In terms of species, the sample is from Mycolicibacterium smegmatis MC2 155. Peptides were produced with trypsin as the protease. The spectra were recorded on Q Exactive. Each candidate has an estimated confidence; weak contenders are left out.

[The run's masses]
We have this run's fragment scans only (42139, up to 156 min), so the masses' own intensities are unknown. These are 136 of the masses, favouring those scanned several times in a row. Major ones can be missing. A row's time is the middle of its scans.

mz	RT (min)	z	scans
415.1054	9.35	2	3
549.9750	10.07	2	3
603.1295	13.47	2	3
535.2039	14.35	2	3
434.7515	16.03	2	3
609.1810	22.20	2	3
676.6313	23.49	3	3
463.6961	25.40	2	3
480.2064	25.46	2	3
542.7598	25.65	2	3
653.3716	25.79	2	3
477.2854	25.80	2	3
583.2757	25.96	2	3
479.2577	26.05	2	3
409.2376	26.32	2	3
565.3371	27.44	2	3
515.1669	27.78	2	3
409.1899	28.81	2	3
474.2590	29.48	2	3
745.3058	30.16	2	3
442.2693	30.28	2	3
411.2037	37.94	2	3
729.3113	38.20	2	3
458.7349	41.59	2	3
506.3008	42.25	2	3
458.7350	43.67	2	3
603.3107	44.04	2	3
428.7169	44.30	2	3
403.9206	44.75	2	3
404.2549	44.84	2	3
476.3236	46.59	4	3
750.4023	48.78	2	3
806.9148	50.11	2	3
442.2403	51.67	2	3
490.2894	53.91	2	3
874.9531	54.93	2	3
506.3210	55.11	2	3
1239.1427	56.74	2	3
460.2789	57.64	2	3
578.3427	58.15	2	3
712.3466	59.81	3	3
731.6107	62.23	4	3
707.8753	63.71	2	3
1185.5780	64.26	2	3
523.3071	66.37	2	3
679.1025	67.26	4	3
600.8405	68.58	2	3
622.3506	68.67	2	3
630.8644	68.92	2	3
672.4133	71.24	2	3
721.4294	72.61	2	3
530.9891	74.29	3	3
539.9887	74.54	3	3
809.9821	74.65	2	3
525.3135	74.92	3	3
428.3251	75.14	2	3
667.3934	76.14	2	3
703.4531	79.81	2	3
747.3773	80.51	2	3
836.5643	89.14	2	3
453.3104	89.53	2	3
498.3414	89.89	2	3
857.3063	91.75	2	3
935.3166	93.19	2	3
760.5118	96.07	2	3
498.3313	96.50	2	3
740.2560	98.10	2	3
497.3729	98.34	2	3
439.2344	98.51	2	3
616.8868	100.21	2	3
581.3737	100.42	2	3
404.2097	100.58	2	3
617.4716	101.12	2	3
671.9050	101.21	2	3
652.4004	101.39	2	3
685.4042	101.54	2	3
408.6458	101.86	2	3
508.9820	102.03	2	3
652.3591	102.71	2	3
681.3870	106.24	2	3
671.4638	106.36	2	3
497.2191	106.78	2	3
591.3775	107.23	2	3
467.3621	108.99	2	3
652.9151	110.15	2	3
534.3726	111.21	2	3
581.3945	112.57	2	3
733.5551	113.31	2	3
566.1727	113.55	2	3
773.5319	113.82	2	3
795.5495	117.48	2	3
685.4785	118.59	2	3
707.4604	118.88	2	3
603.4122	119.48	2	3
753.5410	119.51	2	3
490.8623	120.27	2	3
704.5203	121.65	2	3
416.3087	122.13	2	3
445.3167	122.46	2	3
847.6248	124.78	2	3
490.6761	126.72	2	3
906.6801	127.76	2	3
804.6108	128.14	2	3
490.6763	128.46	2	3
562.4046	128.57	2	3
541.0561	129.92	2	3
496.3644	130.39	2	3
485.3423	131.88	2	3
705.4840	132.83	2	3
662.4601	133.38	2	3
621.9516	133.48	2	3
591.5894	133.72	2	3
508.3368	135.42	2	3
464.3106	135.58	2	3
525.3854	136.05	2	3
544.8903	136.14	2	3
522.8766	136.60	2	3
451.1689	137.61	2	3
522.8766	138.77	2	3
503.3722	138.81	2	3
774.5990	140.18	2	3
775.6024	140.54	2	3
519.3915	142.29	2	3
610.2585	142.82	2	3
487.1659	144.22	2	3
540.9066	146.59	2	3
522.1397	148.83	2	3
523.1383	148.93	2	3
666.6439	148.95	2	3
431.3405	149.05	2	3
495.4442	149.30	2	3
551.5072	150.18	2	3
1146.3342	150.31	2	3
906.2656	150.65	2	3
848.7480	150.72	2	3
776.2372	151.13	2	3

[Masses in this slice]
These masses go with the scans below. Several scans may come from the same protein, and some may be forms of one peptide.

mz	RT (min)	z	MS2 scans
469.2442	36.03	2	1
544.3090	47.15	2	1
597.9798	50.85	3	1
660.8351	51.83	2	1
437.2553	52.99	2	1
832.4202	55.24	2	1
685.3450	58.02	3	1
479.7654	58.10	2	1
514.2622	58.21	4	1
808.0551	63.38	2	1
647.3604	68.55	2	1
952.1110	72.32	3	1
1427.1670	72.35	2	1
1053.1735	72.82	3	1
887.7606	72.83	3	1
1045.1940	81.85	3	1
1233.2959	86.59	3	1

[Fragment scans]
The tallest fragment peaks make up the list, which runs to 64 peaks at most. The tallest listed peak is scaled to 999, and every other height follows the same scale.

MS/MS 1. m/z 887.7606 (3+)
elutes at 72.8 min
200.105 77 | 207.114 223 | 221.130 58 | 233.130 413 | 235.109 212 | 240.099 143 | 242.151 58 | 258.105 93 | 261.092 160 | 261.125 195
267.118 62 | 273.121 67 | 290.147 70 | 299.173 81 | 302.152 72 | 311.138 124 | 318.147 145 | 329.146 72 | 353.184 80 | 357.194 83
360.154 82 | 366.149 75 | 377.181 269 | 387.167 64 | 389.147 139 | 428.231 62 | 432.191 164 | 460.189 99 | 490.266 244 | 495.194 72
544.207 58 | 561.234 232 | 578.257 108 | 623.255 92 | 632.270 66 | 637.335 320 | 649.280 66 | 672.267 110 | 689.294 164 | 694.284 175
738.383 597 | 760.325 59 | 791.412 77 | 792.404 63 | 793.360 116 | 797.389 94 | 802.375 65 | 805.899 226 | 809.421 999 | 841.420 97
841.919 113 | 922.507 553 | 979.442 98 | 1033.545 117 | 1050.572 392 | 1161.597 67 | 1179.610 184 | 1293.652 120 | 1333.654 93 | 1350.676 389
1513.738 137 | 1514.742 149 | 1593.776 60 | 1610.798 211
Shortlist:
1) AYMEQAVWAPYGNEQLATFLSDR via the M+1 peak (confidence 99%)
From: Extracellular solute-binding protein, family protein 5, putative (MSMEG_0643, A0QQ65)
Interpreted peaks: {"y2": 290.147, "y3": 377.181, "y4": 490.266, "y5": 637.335, "y6": 738.383, "y7": 809.421, "y8": 922.507, "y9": 1050.572, "y10": 1179.610, "y11": 1293.652, "y12": 1350.676, "y13": 1513.738, "y14": 1610.798, "y14++": 805.899, "y15++": 841.420, "b2": 235.109, "b3": 366.149, "b4": 495.194, "b5": 623.255, "b7": 793.360, "b8": 979.442, "y2-NH3": 273.121, "y3-NH3": 360.154, "y7-H2O": 791.412, "y9-NH3": 1033.545, "y10-H2O": 1161.597, "y12-NH3": 1333.654, "y14-NH3": 1593.776, "y14-NH3++": 797.389, "a2": 207.114, "int. QA": 200.105, "int. PY-CO": 233.130, "int. QL": 242.151, "int. ME": 261.092, "int. PY": 261.125, "int. QAV": 299.173, "int. EQA-H2O": 311.138, "int. PYG": 318.147, "int. EQA": 329.146, "int. AVW": 357.194, "int. AVWA": 428.231, "int. PYGN": 432.191, "int. MEQA": 460.189, "int. PYGNE": 561.234, "int. PYGNEQ": 689.294, "y15++ iso1": 841.919, "y13 iso1": 1514.742}

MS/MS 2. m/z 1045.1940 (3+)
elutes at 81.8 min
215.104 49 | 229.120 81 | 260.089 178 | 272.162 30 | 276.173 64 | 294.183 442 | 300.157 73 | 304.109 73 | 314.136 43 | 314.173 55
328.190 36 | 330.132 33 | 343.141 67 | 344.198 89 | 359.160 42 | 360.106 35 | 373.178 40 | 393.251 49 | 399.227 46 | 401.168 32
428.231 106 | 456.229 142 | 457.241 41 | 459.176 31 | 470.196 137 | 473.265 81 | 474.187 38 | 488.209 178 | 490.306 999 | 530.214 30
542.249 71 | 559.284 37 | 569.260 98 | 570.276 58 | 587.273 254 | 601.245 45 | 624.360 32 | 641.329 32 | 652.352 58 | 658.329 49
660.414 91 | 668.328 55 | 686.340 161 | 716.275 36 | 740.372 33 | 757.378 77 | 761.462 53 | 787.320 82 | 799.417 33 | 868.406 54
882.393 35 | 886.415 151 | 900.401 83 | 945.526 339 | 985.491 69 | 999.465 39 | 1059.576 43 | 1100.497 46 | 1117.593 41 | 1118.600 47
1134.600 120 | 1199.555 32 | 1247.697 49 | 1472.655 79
Shortlist: unknown

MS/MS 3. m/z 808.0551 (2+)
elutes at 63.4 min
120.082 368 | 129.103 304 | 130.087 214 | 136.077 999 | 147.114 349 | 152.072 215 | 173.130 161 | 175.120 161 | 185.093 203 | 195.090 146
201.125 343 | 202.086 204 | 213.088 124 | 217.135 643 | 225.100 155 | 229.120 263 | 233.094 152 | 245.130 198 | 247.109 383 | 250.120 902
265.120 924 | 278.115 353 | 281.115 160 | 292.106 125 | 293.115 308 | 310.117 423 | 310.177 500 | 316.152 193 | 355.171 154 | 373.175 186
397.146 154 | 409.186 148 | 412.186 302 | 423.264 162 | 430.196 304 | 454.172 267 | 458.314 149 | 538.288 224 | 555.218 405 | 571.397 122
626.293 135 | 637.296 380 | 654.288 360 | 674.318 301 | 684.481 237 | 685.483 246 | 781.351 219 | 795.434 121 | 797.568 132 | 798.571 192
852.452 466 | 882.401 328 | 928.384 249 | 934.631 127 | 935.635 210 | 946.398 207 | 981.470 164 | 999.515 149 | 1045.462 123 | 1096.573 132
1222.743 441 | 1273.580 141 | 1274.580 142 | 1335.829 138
Shortlist: unassigned

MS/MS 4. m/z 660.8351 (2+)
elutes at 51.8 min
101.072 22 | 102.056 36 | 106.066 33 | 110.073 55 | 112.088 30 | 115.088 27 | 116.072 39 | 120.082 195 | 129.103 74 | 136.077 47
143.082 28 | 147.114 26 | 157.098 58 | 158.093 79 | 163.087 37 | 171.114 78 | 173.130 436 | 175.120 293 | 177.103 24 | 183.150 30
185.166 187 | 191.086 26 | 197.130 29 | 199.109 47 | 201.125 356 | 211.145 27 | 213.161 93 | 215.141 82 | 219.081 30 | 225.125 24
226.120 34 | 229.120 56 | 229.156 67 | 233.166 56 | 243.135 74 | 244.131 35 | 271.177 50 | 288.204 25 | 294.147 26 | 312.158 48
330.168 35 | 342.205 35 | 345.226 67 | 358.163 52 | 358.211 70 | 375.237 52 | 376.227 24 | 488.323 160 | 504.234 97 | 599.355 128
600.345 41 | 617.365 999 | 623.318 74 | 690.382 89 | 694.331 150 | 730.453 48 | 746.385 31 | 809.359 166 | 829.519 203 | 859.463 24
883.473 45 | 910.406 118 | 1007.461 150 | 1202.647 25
Shortlist:
1) SILPTN(+0.98)GNNFSR (confidence 99%)
From: Extracellular solute-binding protein, family protein 5, putative (MSMEG_0643, A0QQ65)
Interpreted peaks: {"y1": 175.120, "y6": 694.331, "y7": 809.359, "y8": 910.406, "y9": 1007.461, "y9++": 504.234, "b2": 201.125, "y1-NH3": 158.093, "a2": 173.130, "R-NH3 immonium": 112.088, "F immonium": 120.082}

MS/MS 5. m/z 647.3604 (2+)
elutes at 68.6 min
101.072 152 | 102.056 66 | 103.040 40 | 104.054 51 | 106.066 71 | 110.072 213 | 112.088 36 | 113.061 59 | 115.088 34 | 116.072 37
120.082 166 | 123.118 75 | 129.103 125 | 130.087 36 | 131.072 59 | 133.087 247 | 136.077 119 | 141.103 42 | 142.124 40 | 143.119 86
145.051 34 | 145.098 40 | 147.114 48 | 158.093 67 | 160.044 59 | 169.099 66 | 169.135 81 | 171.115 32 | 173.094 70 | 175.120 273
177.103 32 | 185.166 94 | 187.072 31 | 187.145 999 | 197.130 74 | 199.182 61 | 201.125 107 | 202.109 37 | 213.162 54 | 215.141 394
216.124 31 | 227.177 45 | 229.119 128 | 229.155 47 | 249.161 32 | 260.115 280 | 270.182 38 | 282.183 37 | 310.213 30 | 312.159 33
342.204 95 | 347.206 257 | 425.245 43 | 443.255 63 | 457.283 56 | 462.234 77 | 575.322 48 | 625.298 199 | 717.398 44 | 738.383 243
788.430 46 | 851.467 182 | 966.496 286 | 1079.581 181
Shortlist:
1) TLIDILYDTAR (confidence 99%)
From: Non-ribosomal peptide synthase (MSMEI_5978, I7GFG5)
Interpreted peaks: {"y1": 175.120, "y3": 347.206, "y4": 462.234, "y5": 625.298, "y6": 738.383, "y7": 851.467, "y8": 966.496, "y9": 1079.581, "b2": 215.141, "b4": 443.255, "y1-NH3": 158.093, "b2-H2O": 197.130, "b3-H2O": 310.213, "b4-H2O": 425.245, "a2": 187.145, "int. TA-CO": 145.098, "int. TA": 173.094, "int. LI-CO": 199.182, "int. ID-CO": 201.125, "int. LI": 227.177, "int. ID": 229.119, "int. LID": 342.204, "R-NH3 immonium": 112.088, "Y immonium": 136.077}

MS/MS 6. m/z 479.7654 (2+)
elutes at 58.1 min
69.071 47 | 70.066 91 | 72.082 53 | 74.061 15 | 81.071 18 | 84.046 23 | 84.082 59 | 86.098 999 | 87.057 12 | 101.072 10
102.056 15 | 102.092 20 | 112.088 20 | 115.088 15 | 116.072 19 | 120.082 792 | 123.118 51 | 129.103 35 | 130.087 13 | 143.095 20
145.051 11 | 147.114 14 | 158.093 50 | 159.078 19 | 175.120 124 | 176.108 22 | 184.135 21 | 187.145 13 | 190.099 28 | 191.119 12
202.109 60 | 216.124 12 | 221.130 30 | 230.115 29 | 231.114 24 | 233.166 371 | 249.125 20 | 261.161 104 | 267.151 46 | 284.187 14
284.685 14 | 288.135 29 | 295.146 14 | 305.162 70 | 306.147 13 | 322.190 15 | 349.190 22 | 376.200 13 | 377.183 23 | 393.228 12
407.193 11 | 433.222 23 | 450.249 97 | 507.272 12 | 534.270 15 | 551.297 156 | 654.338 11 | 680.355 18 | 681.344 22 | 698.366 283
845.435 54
Shortlist:
1) IFFTGAFR (confidence 99%)
From: Cytochrome bc1 complex cytochrome b subunit (MSMEG_4263, A0R052)
Interpreted peaks: {"y1": 175.120, "y2": 322.190, "y3": 393.228, "y4": 450.249, "y5": 551.297, "y6": 698.366, "y7": 845.435, "b2": 261.161, "y1-NH3": 158.093, "y2-NH3": 305.162, "y3-NH3": 376.200, "y4-NH3": 433.222, "y5-NH3": 534.270, "y6-H2O": 680.355, "y6-NH3": 681.344, "a2": 233.166, "int. TG": 159.078, "int. FT-CO": 221.130, "int. TGA": 230.115, "int. FT-H2O": 231.114, "int. FT": 249.125, "int. FF-CO": 267.151, "int. FTG-H2O": 288.135, "int. FF": 295.146, "int. FTG": 306.147, "int. FTGA": 377.183, "T immonium": 74.061, "L/I immonium": 86.098, "R-NH3 immonium": 112.088, "F immonium": 120.082}

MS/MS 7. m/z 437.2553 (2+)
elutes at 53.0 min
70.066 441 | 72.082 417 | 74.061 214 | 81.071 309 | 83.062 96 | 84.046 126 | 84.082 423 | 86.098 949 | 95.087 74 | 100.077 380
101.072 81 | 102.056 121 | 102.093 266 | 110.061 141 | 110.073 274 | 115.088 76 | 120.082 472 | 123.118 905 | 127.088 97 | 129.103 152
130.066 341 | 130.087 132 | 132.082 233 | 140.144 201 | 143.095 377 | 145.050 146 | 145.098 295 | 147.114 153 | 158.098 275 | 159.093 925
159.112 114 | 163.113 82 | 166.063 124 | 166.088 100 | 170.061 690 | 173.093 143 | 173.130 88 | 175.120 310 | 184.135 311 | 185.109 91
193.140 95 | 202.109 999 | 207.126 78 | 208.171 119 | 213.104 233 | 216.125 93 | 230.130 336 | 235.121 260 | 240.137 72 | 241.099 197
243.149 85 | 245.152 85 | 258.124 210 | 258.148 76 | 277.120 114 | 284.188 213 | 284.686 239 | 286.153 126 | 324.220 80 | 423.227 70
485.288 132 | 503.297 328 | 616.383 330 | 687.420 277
Shortlist:
1) WAISLQR (confidence 98%)
From: Cytochrome bc1 complex cytochrome b subunit (MSMEG_4263, A0R052)
Interpreted peaks: {"y1": 175.120, "y4": 503.297, "y5": 616.383, "y6": 687.420, "b2": 258.124, "y2-NH3": 286.153, "y4-H2O": 485.288, "y4-H2O++": 243.149, "a2": 230.130, "Q-NH3 immonium": 84.046, "L/I immonium": 86.098, "Q immonium": 101.072, "W immonium": 159.093}

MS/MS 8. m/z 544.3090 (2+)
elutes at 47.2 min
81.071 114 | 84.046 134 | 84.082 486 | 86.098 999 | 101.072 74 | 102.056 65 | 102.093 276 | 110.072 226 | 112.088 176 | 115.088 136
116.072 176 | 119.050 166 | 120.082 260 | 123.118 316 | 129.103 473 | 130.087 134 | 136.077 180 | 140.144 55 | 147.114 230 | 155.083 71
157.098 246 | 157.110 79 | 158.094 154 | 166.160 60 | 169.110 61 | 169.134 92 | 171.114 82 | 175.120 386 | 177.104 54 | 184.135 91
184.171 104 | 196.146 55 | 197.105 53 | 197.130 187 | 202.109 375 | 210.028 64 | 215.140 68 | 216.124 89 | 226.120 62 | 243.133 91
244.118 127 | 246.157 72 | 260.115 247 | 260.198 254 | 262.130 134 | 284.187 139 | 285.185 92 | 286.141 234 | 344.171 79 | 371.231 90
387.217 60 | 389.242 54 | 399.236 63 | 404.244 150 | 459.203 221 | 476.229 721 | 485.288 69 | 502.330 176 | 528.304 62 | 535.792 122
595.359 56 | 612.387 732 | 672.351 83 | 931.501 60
Shortlist:
1) RGFDPVLGAR (confidence 85%)
From: ATP-dependent Clp protease ATP-binding subunit ClpC1 (clpC1, A0R574)
Interpreted peaks: {"y1": 175.120, "y2": 246.157, "y6": 612.387, "y9": 931.501, "b4": 476.229, "b6": 672.351, "y1-H2O": 157.110, "y1-NH3": 158.094, "y4-NH3": 399.236, "y6-NH3": 595.359, "b2-NH3": 197.105, "b3-NH3": 344.171, "b4-NH3": 459.203, "parent-NH3++": 535.792, "L/I immonium": 86.098, "R-NH3 immonium": 112.088, "F immonium": 120.082}

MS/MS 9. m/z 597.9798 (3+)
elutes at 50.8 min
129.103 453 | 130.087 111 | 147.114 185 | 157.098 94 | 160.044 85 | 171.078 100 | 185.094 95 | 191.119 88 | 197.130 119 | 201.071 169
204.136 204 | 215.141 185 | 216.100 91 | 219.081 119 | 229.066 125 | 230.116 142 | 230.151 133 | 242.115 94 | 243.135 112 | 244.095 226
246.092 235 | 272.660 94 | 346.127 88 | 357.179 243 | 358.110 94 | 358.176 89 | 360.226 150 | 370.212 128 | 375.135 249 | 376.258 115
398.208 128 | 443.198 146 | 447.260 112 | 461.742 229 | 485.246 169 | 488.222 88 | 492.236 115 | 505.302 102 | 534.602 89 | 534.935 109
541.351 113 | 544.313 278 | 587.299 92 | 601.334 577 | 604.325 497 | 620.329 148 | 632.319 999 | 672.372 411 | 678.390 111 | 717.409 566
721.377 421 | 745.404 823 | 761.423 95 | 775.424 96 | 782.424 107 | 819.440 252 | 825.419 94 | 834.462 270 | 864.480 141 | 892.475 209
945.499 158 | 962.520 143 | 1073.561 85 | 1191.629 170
Shortlist:
1) MNELLTQQLTDETKK (confidence 99%)
From: Extracellular solute-binding protein, family protein 5, putative (MSMEG_0643, A0QQ65)
Interpreted peaks: {"y1": 147.114, "y3": 376.258, "y4": 505.302, "y5": 620.329, "y6": 721.377, "y7": 834.462, "y8": 962.520, "y10": 1191.629, "b2": 246.092, "b3": 375.135, "b4": 488.222, "y1-H2O": 129.103, "y1-NH3": 130.087, "y8-NH3": 945.499, "y9-NH3": 1073.561, "b2-NH3": 229.066, "b3-NH3": 358.110, "int. TDE": 346.127, "int. NEL": 357.179, "int. TQQ": 358.176, "int. QQL": 370.212}

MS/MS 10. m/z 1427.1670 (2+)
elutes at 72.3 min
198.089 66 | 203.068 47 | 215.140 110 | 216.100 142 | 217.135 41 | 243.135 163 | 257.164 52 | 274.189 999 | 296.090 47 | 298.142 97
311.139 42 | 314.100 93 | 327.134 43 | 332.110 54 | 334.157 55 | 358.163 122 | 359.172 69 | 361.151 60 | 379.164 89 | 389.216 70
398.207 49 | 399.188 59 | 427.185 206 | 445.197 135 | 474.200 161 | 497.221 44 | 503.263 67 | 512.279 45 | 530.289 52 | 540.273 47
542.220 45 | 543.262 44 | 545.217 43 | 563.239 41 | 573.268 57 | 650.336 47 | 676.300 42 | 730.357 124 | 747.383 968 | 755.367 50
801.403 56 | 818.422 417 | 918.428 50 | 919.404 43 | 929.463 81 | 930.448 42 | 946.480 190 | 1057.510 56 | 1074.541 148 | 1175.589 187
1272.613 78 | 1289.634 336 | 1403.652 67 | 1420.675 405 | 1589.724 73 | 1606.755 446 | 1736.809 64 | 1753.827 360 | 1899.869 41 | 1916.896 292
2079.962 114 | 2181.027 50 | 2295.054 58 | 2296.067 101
Shortlist:
1) LEDSINTYYFWMNTQQAPFNDVR via the M+1 peak (confidence 99%)
From: Extracellular solute-binding protein, family protein 5, putative (MSMEG_0643, A0QQ65)
Interpreted peaks: {"y2": 274.189, "y3": 389.216, "y4": 503.263, "y5": 650.336, "y6": 747.383, "y7": 818.422, "y8": 946.480, "y9": 1074.541, "y10": 1175.589, "y11": 1289.634, "y12": 1420.675, "y13": 1606.755, "y14": 1753.827, "y15": 1916.896, "y16": 2079.962, "y17": 2181.027, "y18": 2295.054, "b2": 243.135, "b3": 358.163, "b4": 445.197, "y2-NH3": 257.164, "y6-NH3": 730.357, "y7-NH3": 801.403, "y8-NH3": 929.463, "y9-NH3": 1057.510, "y11-NH3": 1272.613, "y12-NH3": 1403.652, "y13-NH3": 1589.724, "y14-NH3": 1736.809, "y15-NH3": 1899.869, "b4-H2O": 427.185, "b5-H2O": 540.273, "b7-H2O": 755.367, "b8-H2O": 918.428, "b8-NH3": 919.404, "a2": 215.140, "int. NT-H2O": 198.089, "int. DS": 203.068, "int. NT": 216.100, "int. YF": 311.139, "int. EDS-H2O": 314.100, "int. YY": 327.134, "int. EDS": 332.110, "int. FW": 334.157, "int. PFN": 359.172, "int. NTY-H2O": 361.151, "int. NTY": 379.164, "int. PFND": 474.200, "int. YFW": 497.221, "int. PFNDV": 573.268, "y18 iso1": 2296.067}

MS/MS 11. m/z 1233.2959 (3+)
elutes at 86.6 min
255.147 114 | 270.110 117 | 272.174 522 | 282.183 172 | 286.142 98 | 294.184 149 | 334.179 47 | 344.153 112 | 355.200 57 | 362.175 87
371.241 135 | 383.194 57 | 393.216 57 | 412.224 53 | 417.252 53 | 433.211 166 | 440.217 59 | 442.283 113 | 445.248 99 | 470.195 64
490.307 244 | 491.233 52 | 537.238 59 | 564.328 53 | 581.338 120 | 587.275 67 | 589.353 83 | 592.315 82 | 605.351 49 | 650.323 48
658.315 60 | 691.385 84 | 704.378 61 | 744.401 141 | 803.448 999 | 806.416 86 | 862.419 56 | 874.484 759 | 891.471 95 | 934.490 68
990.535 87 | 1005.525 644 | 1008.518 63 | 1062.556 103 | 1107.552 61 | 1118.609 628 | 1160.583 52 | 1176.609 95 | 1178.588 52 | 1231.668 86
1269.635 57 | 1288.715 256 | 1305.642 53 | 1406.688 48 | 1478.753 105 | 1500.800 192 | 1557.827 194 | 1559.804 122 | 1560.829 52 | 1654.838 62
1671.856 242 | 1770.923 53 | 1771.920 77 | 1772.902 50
Shortlist:
1) GLEPLAYFVDAETAAVDYVNGPDGLLMAPTYAVPR via the M+2 peak (confidence 99%)
From: 3-ketoacyl-CoA thiolase (MSMEG_0373, A0QPE8)
Interpreted peaks: {"y2": 272.174, "y3": 371.241, "y4": 442.283, "y5": 605.351, "y7": 803.448, "y8": 874.484, "y9": 1005.525, "y10": 1118.609, "y11": 1231.668, "y12": 1288.715, "y14": 1500.800, "y15": 1557.827, "y16": 1671.856, "y17": 1770.923, "b6": 581.338, "b7": 744.401, "b8": 891.471, "b9": 990.535, "b11": 1176.609, "b12": 1305.642, "b13": 1406.688, "y2-NH3": 255.147, "y7-H2O++": 393.216, "y16-NH3": 1654.838, "int. GPD": 270.110, "int. PLA": 282.183, "int. VDA": 286.142, "int. YAV": 334.179, "int. FVD": 362.175, "int. PDGL": 383.194, "int. FVDA": 433.211, "int. PLAY": 445.248, "int. PLAYF": 592.315, "int. PLAYFV": 691.385, "y17 iso1": 1771.920}

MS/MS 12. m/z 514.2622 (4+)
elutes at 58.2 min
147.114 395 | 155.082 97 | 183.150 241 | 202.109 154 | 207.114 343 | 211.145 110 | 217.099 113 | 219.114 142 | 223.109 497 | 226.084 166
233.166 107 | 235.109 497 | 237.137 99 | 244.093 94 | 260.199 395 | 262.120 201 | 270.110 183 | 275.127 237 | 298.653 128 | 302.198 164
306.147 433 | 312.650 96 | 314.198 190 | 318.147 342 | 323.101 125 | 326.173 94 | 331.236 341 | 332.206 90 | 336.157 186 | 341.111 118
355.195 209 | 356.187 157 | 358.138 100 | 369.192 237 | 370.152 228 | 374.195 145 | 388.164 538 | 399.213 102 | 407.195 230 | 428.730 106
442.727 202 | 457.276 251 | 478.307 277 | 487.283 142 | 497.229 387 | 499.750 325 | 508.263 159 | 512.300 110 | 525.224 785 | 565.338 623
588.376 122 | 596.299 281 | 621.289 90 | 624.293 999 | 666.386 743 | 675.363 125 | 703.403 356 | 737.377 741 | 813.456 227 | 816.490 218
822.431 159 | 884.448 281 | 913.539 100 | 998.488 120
Shortlist:
1) SYHHVLFNQDFTSFALK (confidence 99%)
From: Extracellular solute-binding protein, family protein 5, putative (MSMEG_0643, A0QQ65)
Interpreted peaks: {"y1": 147.114, "y2": 260.199, "y3": 331.236, "y4": 478.307, "y5": 565.338, "y6": 666.386, "y7": 813.456, "b3": 388.164, "b4": 525.224, "b5": 624.293, "b5++": 312.650, "b6": 737.377, "b6++": 369.192, "b7": 884.448, "b7++": 442.727, "b8": 998.488, "b8++": 499.750, "b10++": 621.289, "b3-H2O": 370.152, "a2": 223.109, "a4": 497.229, "a5": 596.299, "int. SF-CO": 207.114, "int. SF-H2O": 217.099, "int. FA": 219.114, "int. SF": 235.109, "int. HV": 237.137, "int. QD": 244.093, "int. FN": 262.120, "int. HH": 275.127, "int. SFA": 306.147, "int. FTS-H2O": 318.147, "int. FTS": 336.157, "int. NQD": 358.138, "int. HHV": 374.195, "int. TSFA": 407.195, "int. HHVL": 487.283}

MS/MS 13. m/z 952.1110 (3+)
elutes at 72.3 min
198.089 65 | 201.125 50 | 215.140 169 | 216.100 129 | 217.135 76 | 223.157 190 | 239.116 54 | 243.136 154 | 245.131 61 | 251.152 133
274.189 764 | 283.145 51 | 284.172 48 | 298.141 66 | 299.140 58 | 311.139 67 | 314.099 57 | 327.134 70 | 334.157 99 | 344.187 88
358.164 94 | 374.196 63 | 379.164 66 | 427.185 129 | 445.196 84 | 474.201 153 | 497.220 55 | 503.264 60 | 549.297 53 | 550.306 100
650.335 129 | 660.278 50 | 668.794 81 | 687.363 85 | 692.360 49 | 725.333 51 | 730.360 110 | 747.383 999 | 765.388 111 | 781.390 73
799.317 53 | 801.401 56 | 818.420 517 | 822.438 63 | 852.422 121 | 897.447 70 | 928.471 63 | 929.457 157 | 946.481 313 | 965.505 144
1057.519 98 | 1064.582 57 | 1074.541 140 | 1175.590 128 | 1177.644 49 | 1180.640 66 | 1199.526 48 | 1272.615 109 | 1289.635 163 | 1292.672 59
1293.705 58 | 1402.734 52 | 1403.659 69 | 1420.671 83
Shortlist:
1) LEDSINTYYFWMNTQQAPFNDVR via the M+2 peak (confidence 85%)
2) LEDSIN(+0.98)TYYFWMNTQQAPFNDVR via the M+1 peak (confidence 10%)
The extra dalton could be deamidation or an isotope peak.
From: Extracellular solute-binding protein, family protein 5, putative (MSMEG_0643, A0QQ65)
Interpreted peaks (first sequence): {"y2": 274.189, "y4": 503.264, "y5": 650.335, "y6": 747.383, "y6++": 374.196, "y7": 818.420, "y8": 946.481, "y9": 1074.541, "y10": 1175.590, "y11": 1289.635, "y12": 1420.671, "b2": 243.136, "b3": 358.164, "b4": 445.196, "y6-NH3": 730.360, "y7-NH3": 801.401, "y8-H2O": 928.471, "y8-NH3": 929.457, "y9-NH3": 1057.519, "y11-NH3": 1272.615, "y12-NH3": 1403.659, "b4-H2O": 427.185, "a2": 215.140, "int. NT-H2O": 198.089, "int. SI": 201.125, "int. NT": 216.100, "int. PF-CO": 217.135, "int. PF": 245.131, "int. YF-CO": 283.145, "int. YY-CO": 299.140, "int. YF": 311.139, "int. YY": 327.134, "int. FW": 334.157, "int. NTY": 379.164, "int. PFND": 474.201, "int. YFW": 497.220}

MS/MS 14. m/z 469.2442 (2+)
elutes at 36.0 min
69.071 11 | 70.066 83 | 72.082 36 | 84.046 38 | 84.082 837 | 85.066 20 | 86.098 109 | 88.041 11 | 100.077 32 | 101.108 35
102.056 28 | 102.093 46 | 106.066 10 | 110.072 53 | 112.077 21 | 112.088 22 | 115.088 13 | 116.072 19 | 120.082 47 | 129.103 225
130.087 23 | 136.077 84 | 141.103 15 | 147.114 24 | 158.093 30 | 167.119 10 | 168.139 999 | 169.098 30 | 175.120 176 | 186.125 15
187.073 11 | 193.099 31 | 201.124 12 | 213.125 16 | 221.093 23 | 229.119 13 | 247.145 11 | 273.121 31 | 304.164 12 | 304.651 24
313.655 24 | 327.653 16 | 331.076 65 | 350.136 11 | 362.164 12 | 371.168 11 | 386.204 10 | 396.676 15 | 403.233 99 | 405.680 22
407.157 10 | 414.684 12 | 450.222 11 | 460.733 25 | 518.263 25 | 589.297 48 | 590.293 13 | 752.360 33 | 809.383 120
Shortlist:
1) KGYADLDR (confidence 99%)
From: Extracellular solute-binding protein, family protein 5, putative (MSMEG_0643, A0QQ65)
Interpreted peaks: {"y1": 175.120, "y3": 403.233, "y4": 518.263, "y5": 589.297, "y6": 752.360, "y7": 809.383, "b2": 186.125, "y1-NH3": 158.093, "y2-NH3": 273.121, "y3-NH3": 386.204, "b2-NH3": 169.098, "a1": 101.108, "parent-NH3++": 460.733, "int. YAD": 350.136, "int. GYAD": 407.157, "K-NH3 immonium": 84.082, "L/I immonium": 86.098, "D immonium": 88.041, "R-NH3 immonium": 112.088, "Y immonium": 136.077}

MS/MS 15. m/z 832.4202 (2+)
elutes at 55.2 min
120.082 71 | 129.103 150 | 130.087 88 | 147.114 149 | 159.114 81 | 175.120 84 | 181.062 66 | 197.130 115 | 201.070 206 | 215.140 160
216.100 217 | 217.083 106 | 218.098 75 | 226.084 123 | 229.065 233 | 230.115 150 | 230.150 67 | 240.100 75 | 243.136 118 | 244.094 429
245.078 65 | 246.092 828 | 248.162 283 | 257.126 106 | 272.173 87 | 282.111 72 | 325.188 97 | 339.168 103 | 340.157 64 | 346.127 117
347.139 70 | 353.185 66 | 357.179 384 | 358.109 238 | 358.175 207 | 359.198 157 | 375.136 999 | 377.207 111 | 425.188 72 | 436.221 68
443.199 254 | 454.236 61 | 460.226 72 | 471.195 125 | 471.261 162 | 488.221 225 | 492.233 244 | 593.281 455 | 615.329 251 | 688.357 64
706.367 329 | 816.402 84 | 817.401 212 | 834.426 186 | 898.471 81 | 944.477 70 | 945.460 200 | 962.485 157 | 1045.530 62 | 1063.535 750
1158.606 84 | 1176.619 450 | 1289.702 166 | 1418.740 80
Relative to scan 9, the neutral mass is about 128.09 Da lighter. Shared peaks include scan 9's b2, b3, b4 and y1. Shifted by that mass: scan 9's y3 to 248.162 (y2 here), y4 to 377.207 (y3 here), y5 to 492.233 (y4 here), y6 to 593.281 (y5 here), y7 to 706.367 (y6 here).
Shortlist:
1) MNELLTQQLTDETK (confidence 99%)
From: Extracellular solute-binding protein, family protein 5, putative (MSMEG_0643, A0QQ65)
Interpreted peaks: {"y1": 147.114, "y2": 248.162, "y3": 377.207, "y4": 492.233, "y5": 593.281, "y6": 706.367, "y7": 834.426, "y8": 962.485, "y9": 1063.535, "y10": 1176.619, "y11": 1289.702, "y12": 1418.740, "b2": 246.092, "b3": 375.136, "b4": 488.221, "y1-H2O": 129.103, "y1-NH3": 130.087, "y2-H2O": 230.150, "y3-H2O": 359.198, "y6-H2O": 688.357, "y7-NH3": 817.401, "y8-H2O": 944.477, "y8-NH3": 945.460, "y9-H2O": 1045.530, "y10-H2O": 1158.606, "b2-NH3": 229.065, "b3-NH3": 358.109, "b4-NH3": 471.195, "a2": 218.098, "a3": 347.139, "a4": 460.226, "int. LT-H2O": 197.130, "int. LT": 215.140, "int. NE-CO": 216.100, "int. TD": 217.083, "int. NE-H2O": 226.084, "int. TQ": 230.115, "int. EL": 243.136, "int. NE": 244.094, "int. DE": 245.078, "int. QQ": 257.126, "int. NEL-H2O": 339.168, "int. TDE": 346.127, "int. NEL": 357.179, "int. TQQ": 358.175, "int. LTQQ": 471.261}

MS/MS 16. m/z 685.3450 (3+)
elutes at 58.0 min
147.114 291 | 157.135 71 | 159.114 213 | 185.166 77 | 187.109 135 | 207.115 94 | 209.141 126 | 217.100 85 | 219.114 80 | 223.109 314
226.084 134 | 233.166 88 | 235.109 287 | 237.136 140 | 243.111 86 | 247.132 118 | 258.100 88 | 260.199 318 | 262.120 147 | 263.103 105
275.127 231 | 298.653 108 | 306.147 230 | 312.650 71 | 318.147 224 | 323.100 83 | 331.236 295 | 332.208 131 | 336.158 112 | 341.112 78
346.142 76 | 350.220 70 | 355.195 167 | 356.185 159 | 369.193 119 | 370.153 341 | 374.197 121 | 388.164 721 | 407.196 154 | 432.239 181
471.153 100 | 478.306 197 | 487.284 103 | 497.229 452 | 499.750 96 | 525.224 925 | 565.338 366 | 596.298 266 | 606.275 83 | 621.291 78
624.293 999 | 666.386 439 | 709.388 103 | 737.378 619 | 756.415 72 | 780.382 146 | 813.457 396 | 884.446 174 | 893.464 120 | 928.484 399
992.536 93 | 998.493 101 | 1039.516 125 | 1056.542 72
The same neutral mass as scan 12, at another charge and at about the same time. Recurring here: that scan's b10++, y1, y2, y3, y4, y5, y6 and y7.
Shortlist:
1) SYHHVLFNQDFTSFALK (confidence 99%)
From: Extracellular solute-binding protein, family protein 5, putative (MSMEG_0643, A0QQ65)
Interpreted peaks: {"y1": 147.114, "y2": 260.199, "y3": 331.236, "y4": 478.306, "y5": 565.338, "y6": 666.386, "y7": 813.457, "y8": 928.484, "y9": 1056.542, "b3": 388.164, "b4": 525.224, "b5": 624.293, "b5++": 312.650, "b6": 737.378, "b6++": 369.193, "b7": 884.446, "b8": 998.493, "b8++": 499.750, "b10++": 621.291, "y9-NH3": 1039.516, "y15-H2O++": 893.464, "b3-H2O": 370.153, "a2": 223.109, "a4": 497.229, "a5": 596.298, "int. SF-CO": 207.115, "int. HV-CO": 209.141, "int. SF-H2O": 217.100, "int. FA": 219.114, "int. SF": 235.109, "int. HV": 237.136, "int. NQ": 243.111, "int. HH-CO": 247.132, "int. FN": 262.120, "int. DF": 263.103, "int. HH": 275.127, "int. SFA": 306.147, "int. FTS-H2O": 318.147, "int. FTS": 336.158, "int. HVL": 350.220, "int. HHV": 374.197, "int. TSFA": 407.196, "int. HHVL": 487.284}

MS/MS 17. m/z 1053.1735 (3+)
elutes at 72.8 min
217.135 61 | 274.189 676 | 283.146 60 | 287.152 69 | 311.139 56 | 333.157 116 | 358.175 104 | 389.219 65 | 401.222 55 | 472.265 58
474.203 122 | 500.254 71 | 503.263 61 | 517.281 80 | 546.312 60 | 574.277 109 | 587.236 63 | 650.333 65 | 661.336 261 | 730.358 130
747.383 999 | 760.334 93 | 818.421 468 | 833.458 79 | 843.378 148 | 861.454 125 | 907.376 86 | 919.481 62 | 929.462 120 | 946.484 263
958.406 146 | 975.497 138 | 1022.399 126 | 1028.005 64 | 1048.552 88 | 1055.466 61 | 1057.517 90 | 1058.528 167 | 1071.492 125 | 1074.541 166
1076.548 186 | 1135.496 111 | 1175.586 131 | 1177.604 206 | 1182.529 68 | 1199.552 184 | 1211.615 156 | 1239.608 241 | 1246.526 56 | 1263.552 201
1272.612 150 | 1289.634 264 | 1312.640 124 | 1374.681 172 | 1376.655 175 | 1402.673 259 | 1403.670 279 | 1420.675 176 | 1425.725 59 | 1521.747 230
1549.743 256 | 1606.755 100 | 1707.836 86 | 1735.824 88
Shortlist:
1) FRLEDSINTYYFWMNTQQAPFNDVR via the M+2 peak (confidence 99%)
From: Extracellular solute-binding protein, family protein 5, putative (MSMEG_0643, A0QQ65)
Interpreted peaks: {"y2": 274.189, "y3": 389.219, "y4": 503.263, "y5": 650.333, "y6": 747.383, "y7": 818.421, "y8": 946.484, "y9": 1074.541, "y10": 1175.586, "y11": 1289.634, "y12": 1420.675, "y13": 1606.755, "b4": 546.312, "b5": 661.336, "b7": 861.454, "b8": 975.497, "b9": 1076.548, "b10": 1239.608, "b11": 1402.673, "b12": 1549.743, "b13": 1735.824, "y8-NH3": 929.462, "y9-NH3": 1057.517, "y11-NH3": 1272.612, "b2-NH3": 287.152, "b6-H2O": 730.358, "b9-H2O": 1058.528, "a7": 833.458, "a9": 1048.552, "a10": 1211.615, "a11": 1374.681, "a12": 1521.747, "a13": 1707.836, "int. YF-CO": 283.146, "int. YF": 311.139, "int. TQQ": 358.175, "int. YYF": 474.203, "b11 iso1": 1403.670}

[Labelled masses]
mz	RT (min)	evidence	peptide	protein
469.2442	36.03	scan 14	KGYADLDR	Extracellular solute-binding protein, family protein 5, putative (A0QQ65)
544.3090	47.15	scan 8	RGFDPVLGAR	clpC1
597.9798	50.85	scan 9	MNELLTQQLTDETKK	Extracellular solute-binding protein, family protein 5, putative (A0QQ65)
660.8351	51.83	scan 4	SILPTN(+0.98)GNNFSR	Extracellular solute-binding protein, family protein 5, putative (A0QQ65)
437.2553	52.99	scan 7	WAISLQR	Cytochrome bc1 complex cytochrome b subunit (A0R052)
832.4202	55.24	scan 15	MNELLTQQLTDETK	Extracellular solute-binding protein, family protein 5, putative (A0QQ65)
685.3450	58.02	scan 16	SYHHVLFNQDFTSFALK	Extracellular solute-binding protein, family protein 5, putative (A0QQ65)
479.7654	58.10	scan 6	IFFTGAFR	Cytochrome bc1 complex cytochrome b subunit (A0R052)
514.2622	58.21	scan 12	SYHHVLFNQDFTSFALK	Extracellular solute-binding protein, family protein 5, putative (A0QQ65)
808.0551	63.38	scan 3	unknown	-
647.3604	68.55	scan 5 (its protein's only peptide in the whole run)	TLIDILYDTAR	Non-ribosomal peptide synthase (I7GFG5) (rests on one peptide)
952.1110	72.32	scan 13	LEDSINTYYFWMNTQQAPFNDVR via the M+2 peak	Extracellular solute-binding protein, family protein 5, putative (A0QQ65)
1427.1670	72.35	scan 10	LEDSINTYYFWMNTQQAPFNDVR via the M+1 peak	Extracellular solute-binding protein, family protein 5, putative (A0QQ65)
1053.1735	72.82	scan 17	FRLEDSINTYYFWMNTQQAPFNDVR via the M+2 peak	Extracellular solute-binding protein, family protein 5, putative (A0QQ65)
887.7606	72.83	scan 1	AYMEQAVWAPYGNEQLATFLSDR via the M+1 peak	Extracellular solute-binding protein, family protein 5, putative (A0QQ65)
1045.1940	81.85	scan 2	unknown	-
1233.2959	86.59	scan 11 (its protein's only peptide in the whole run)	GLEPLAYFVDAETAAVDYVNGPDGLLMAPTYAVPR via the M+2 peak	3-ketoacyl-CoA thiolase (A0QPE8) (rests on one peptide)

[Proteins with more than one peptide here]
- Scans 1, 4, 9, 10, 12, 13, 14, 15, 16 and 17: 8 peptides of Extracellular solute-binding protein, family protein 5, putative (MSMEG_0643, A0QQ65). These scans cover residues 300-324, 464-475, 485-529 and 535-551 of its 551 residues.
- Scans 6 and 7: 2 peptides of Cytochrome bc1 complex cytochrome b subunit (MSMEG_4263, A0R052). These scans cover residues 127-134 and 429-435 of its 546 residues.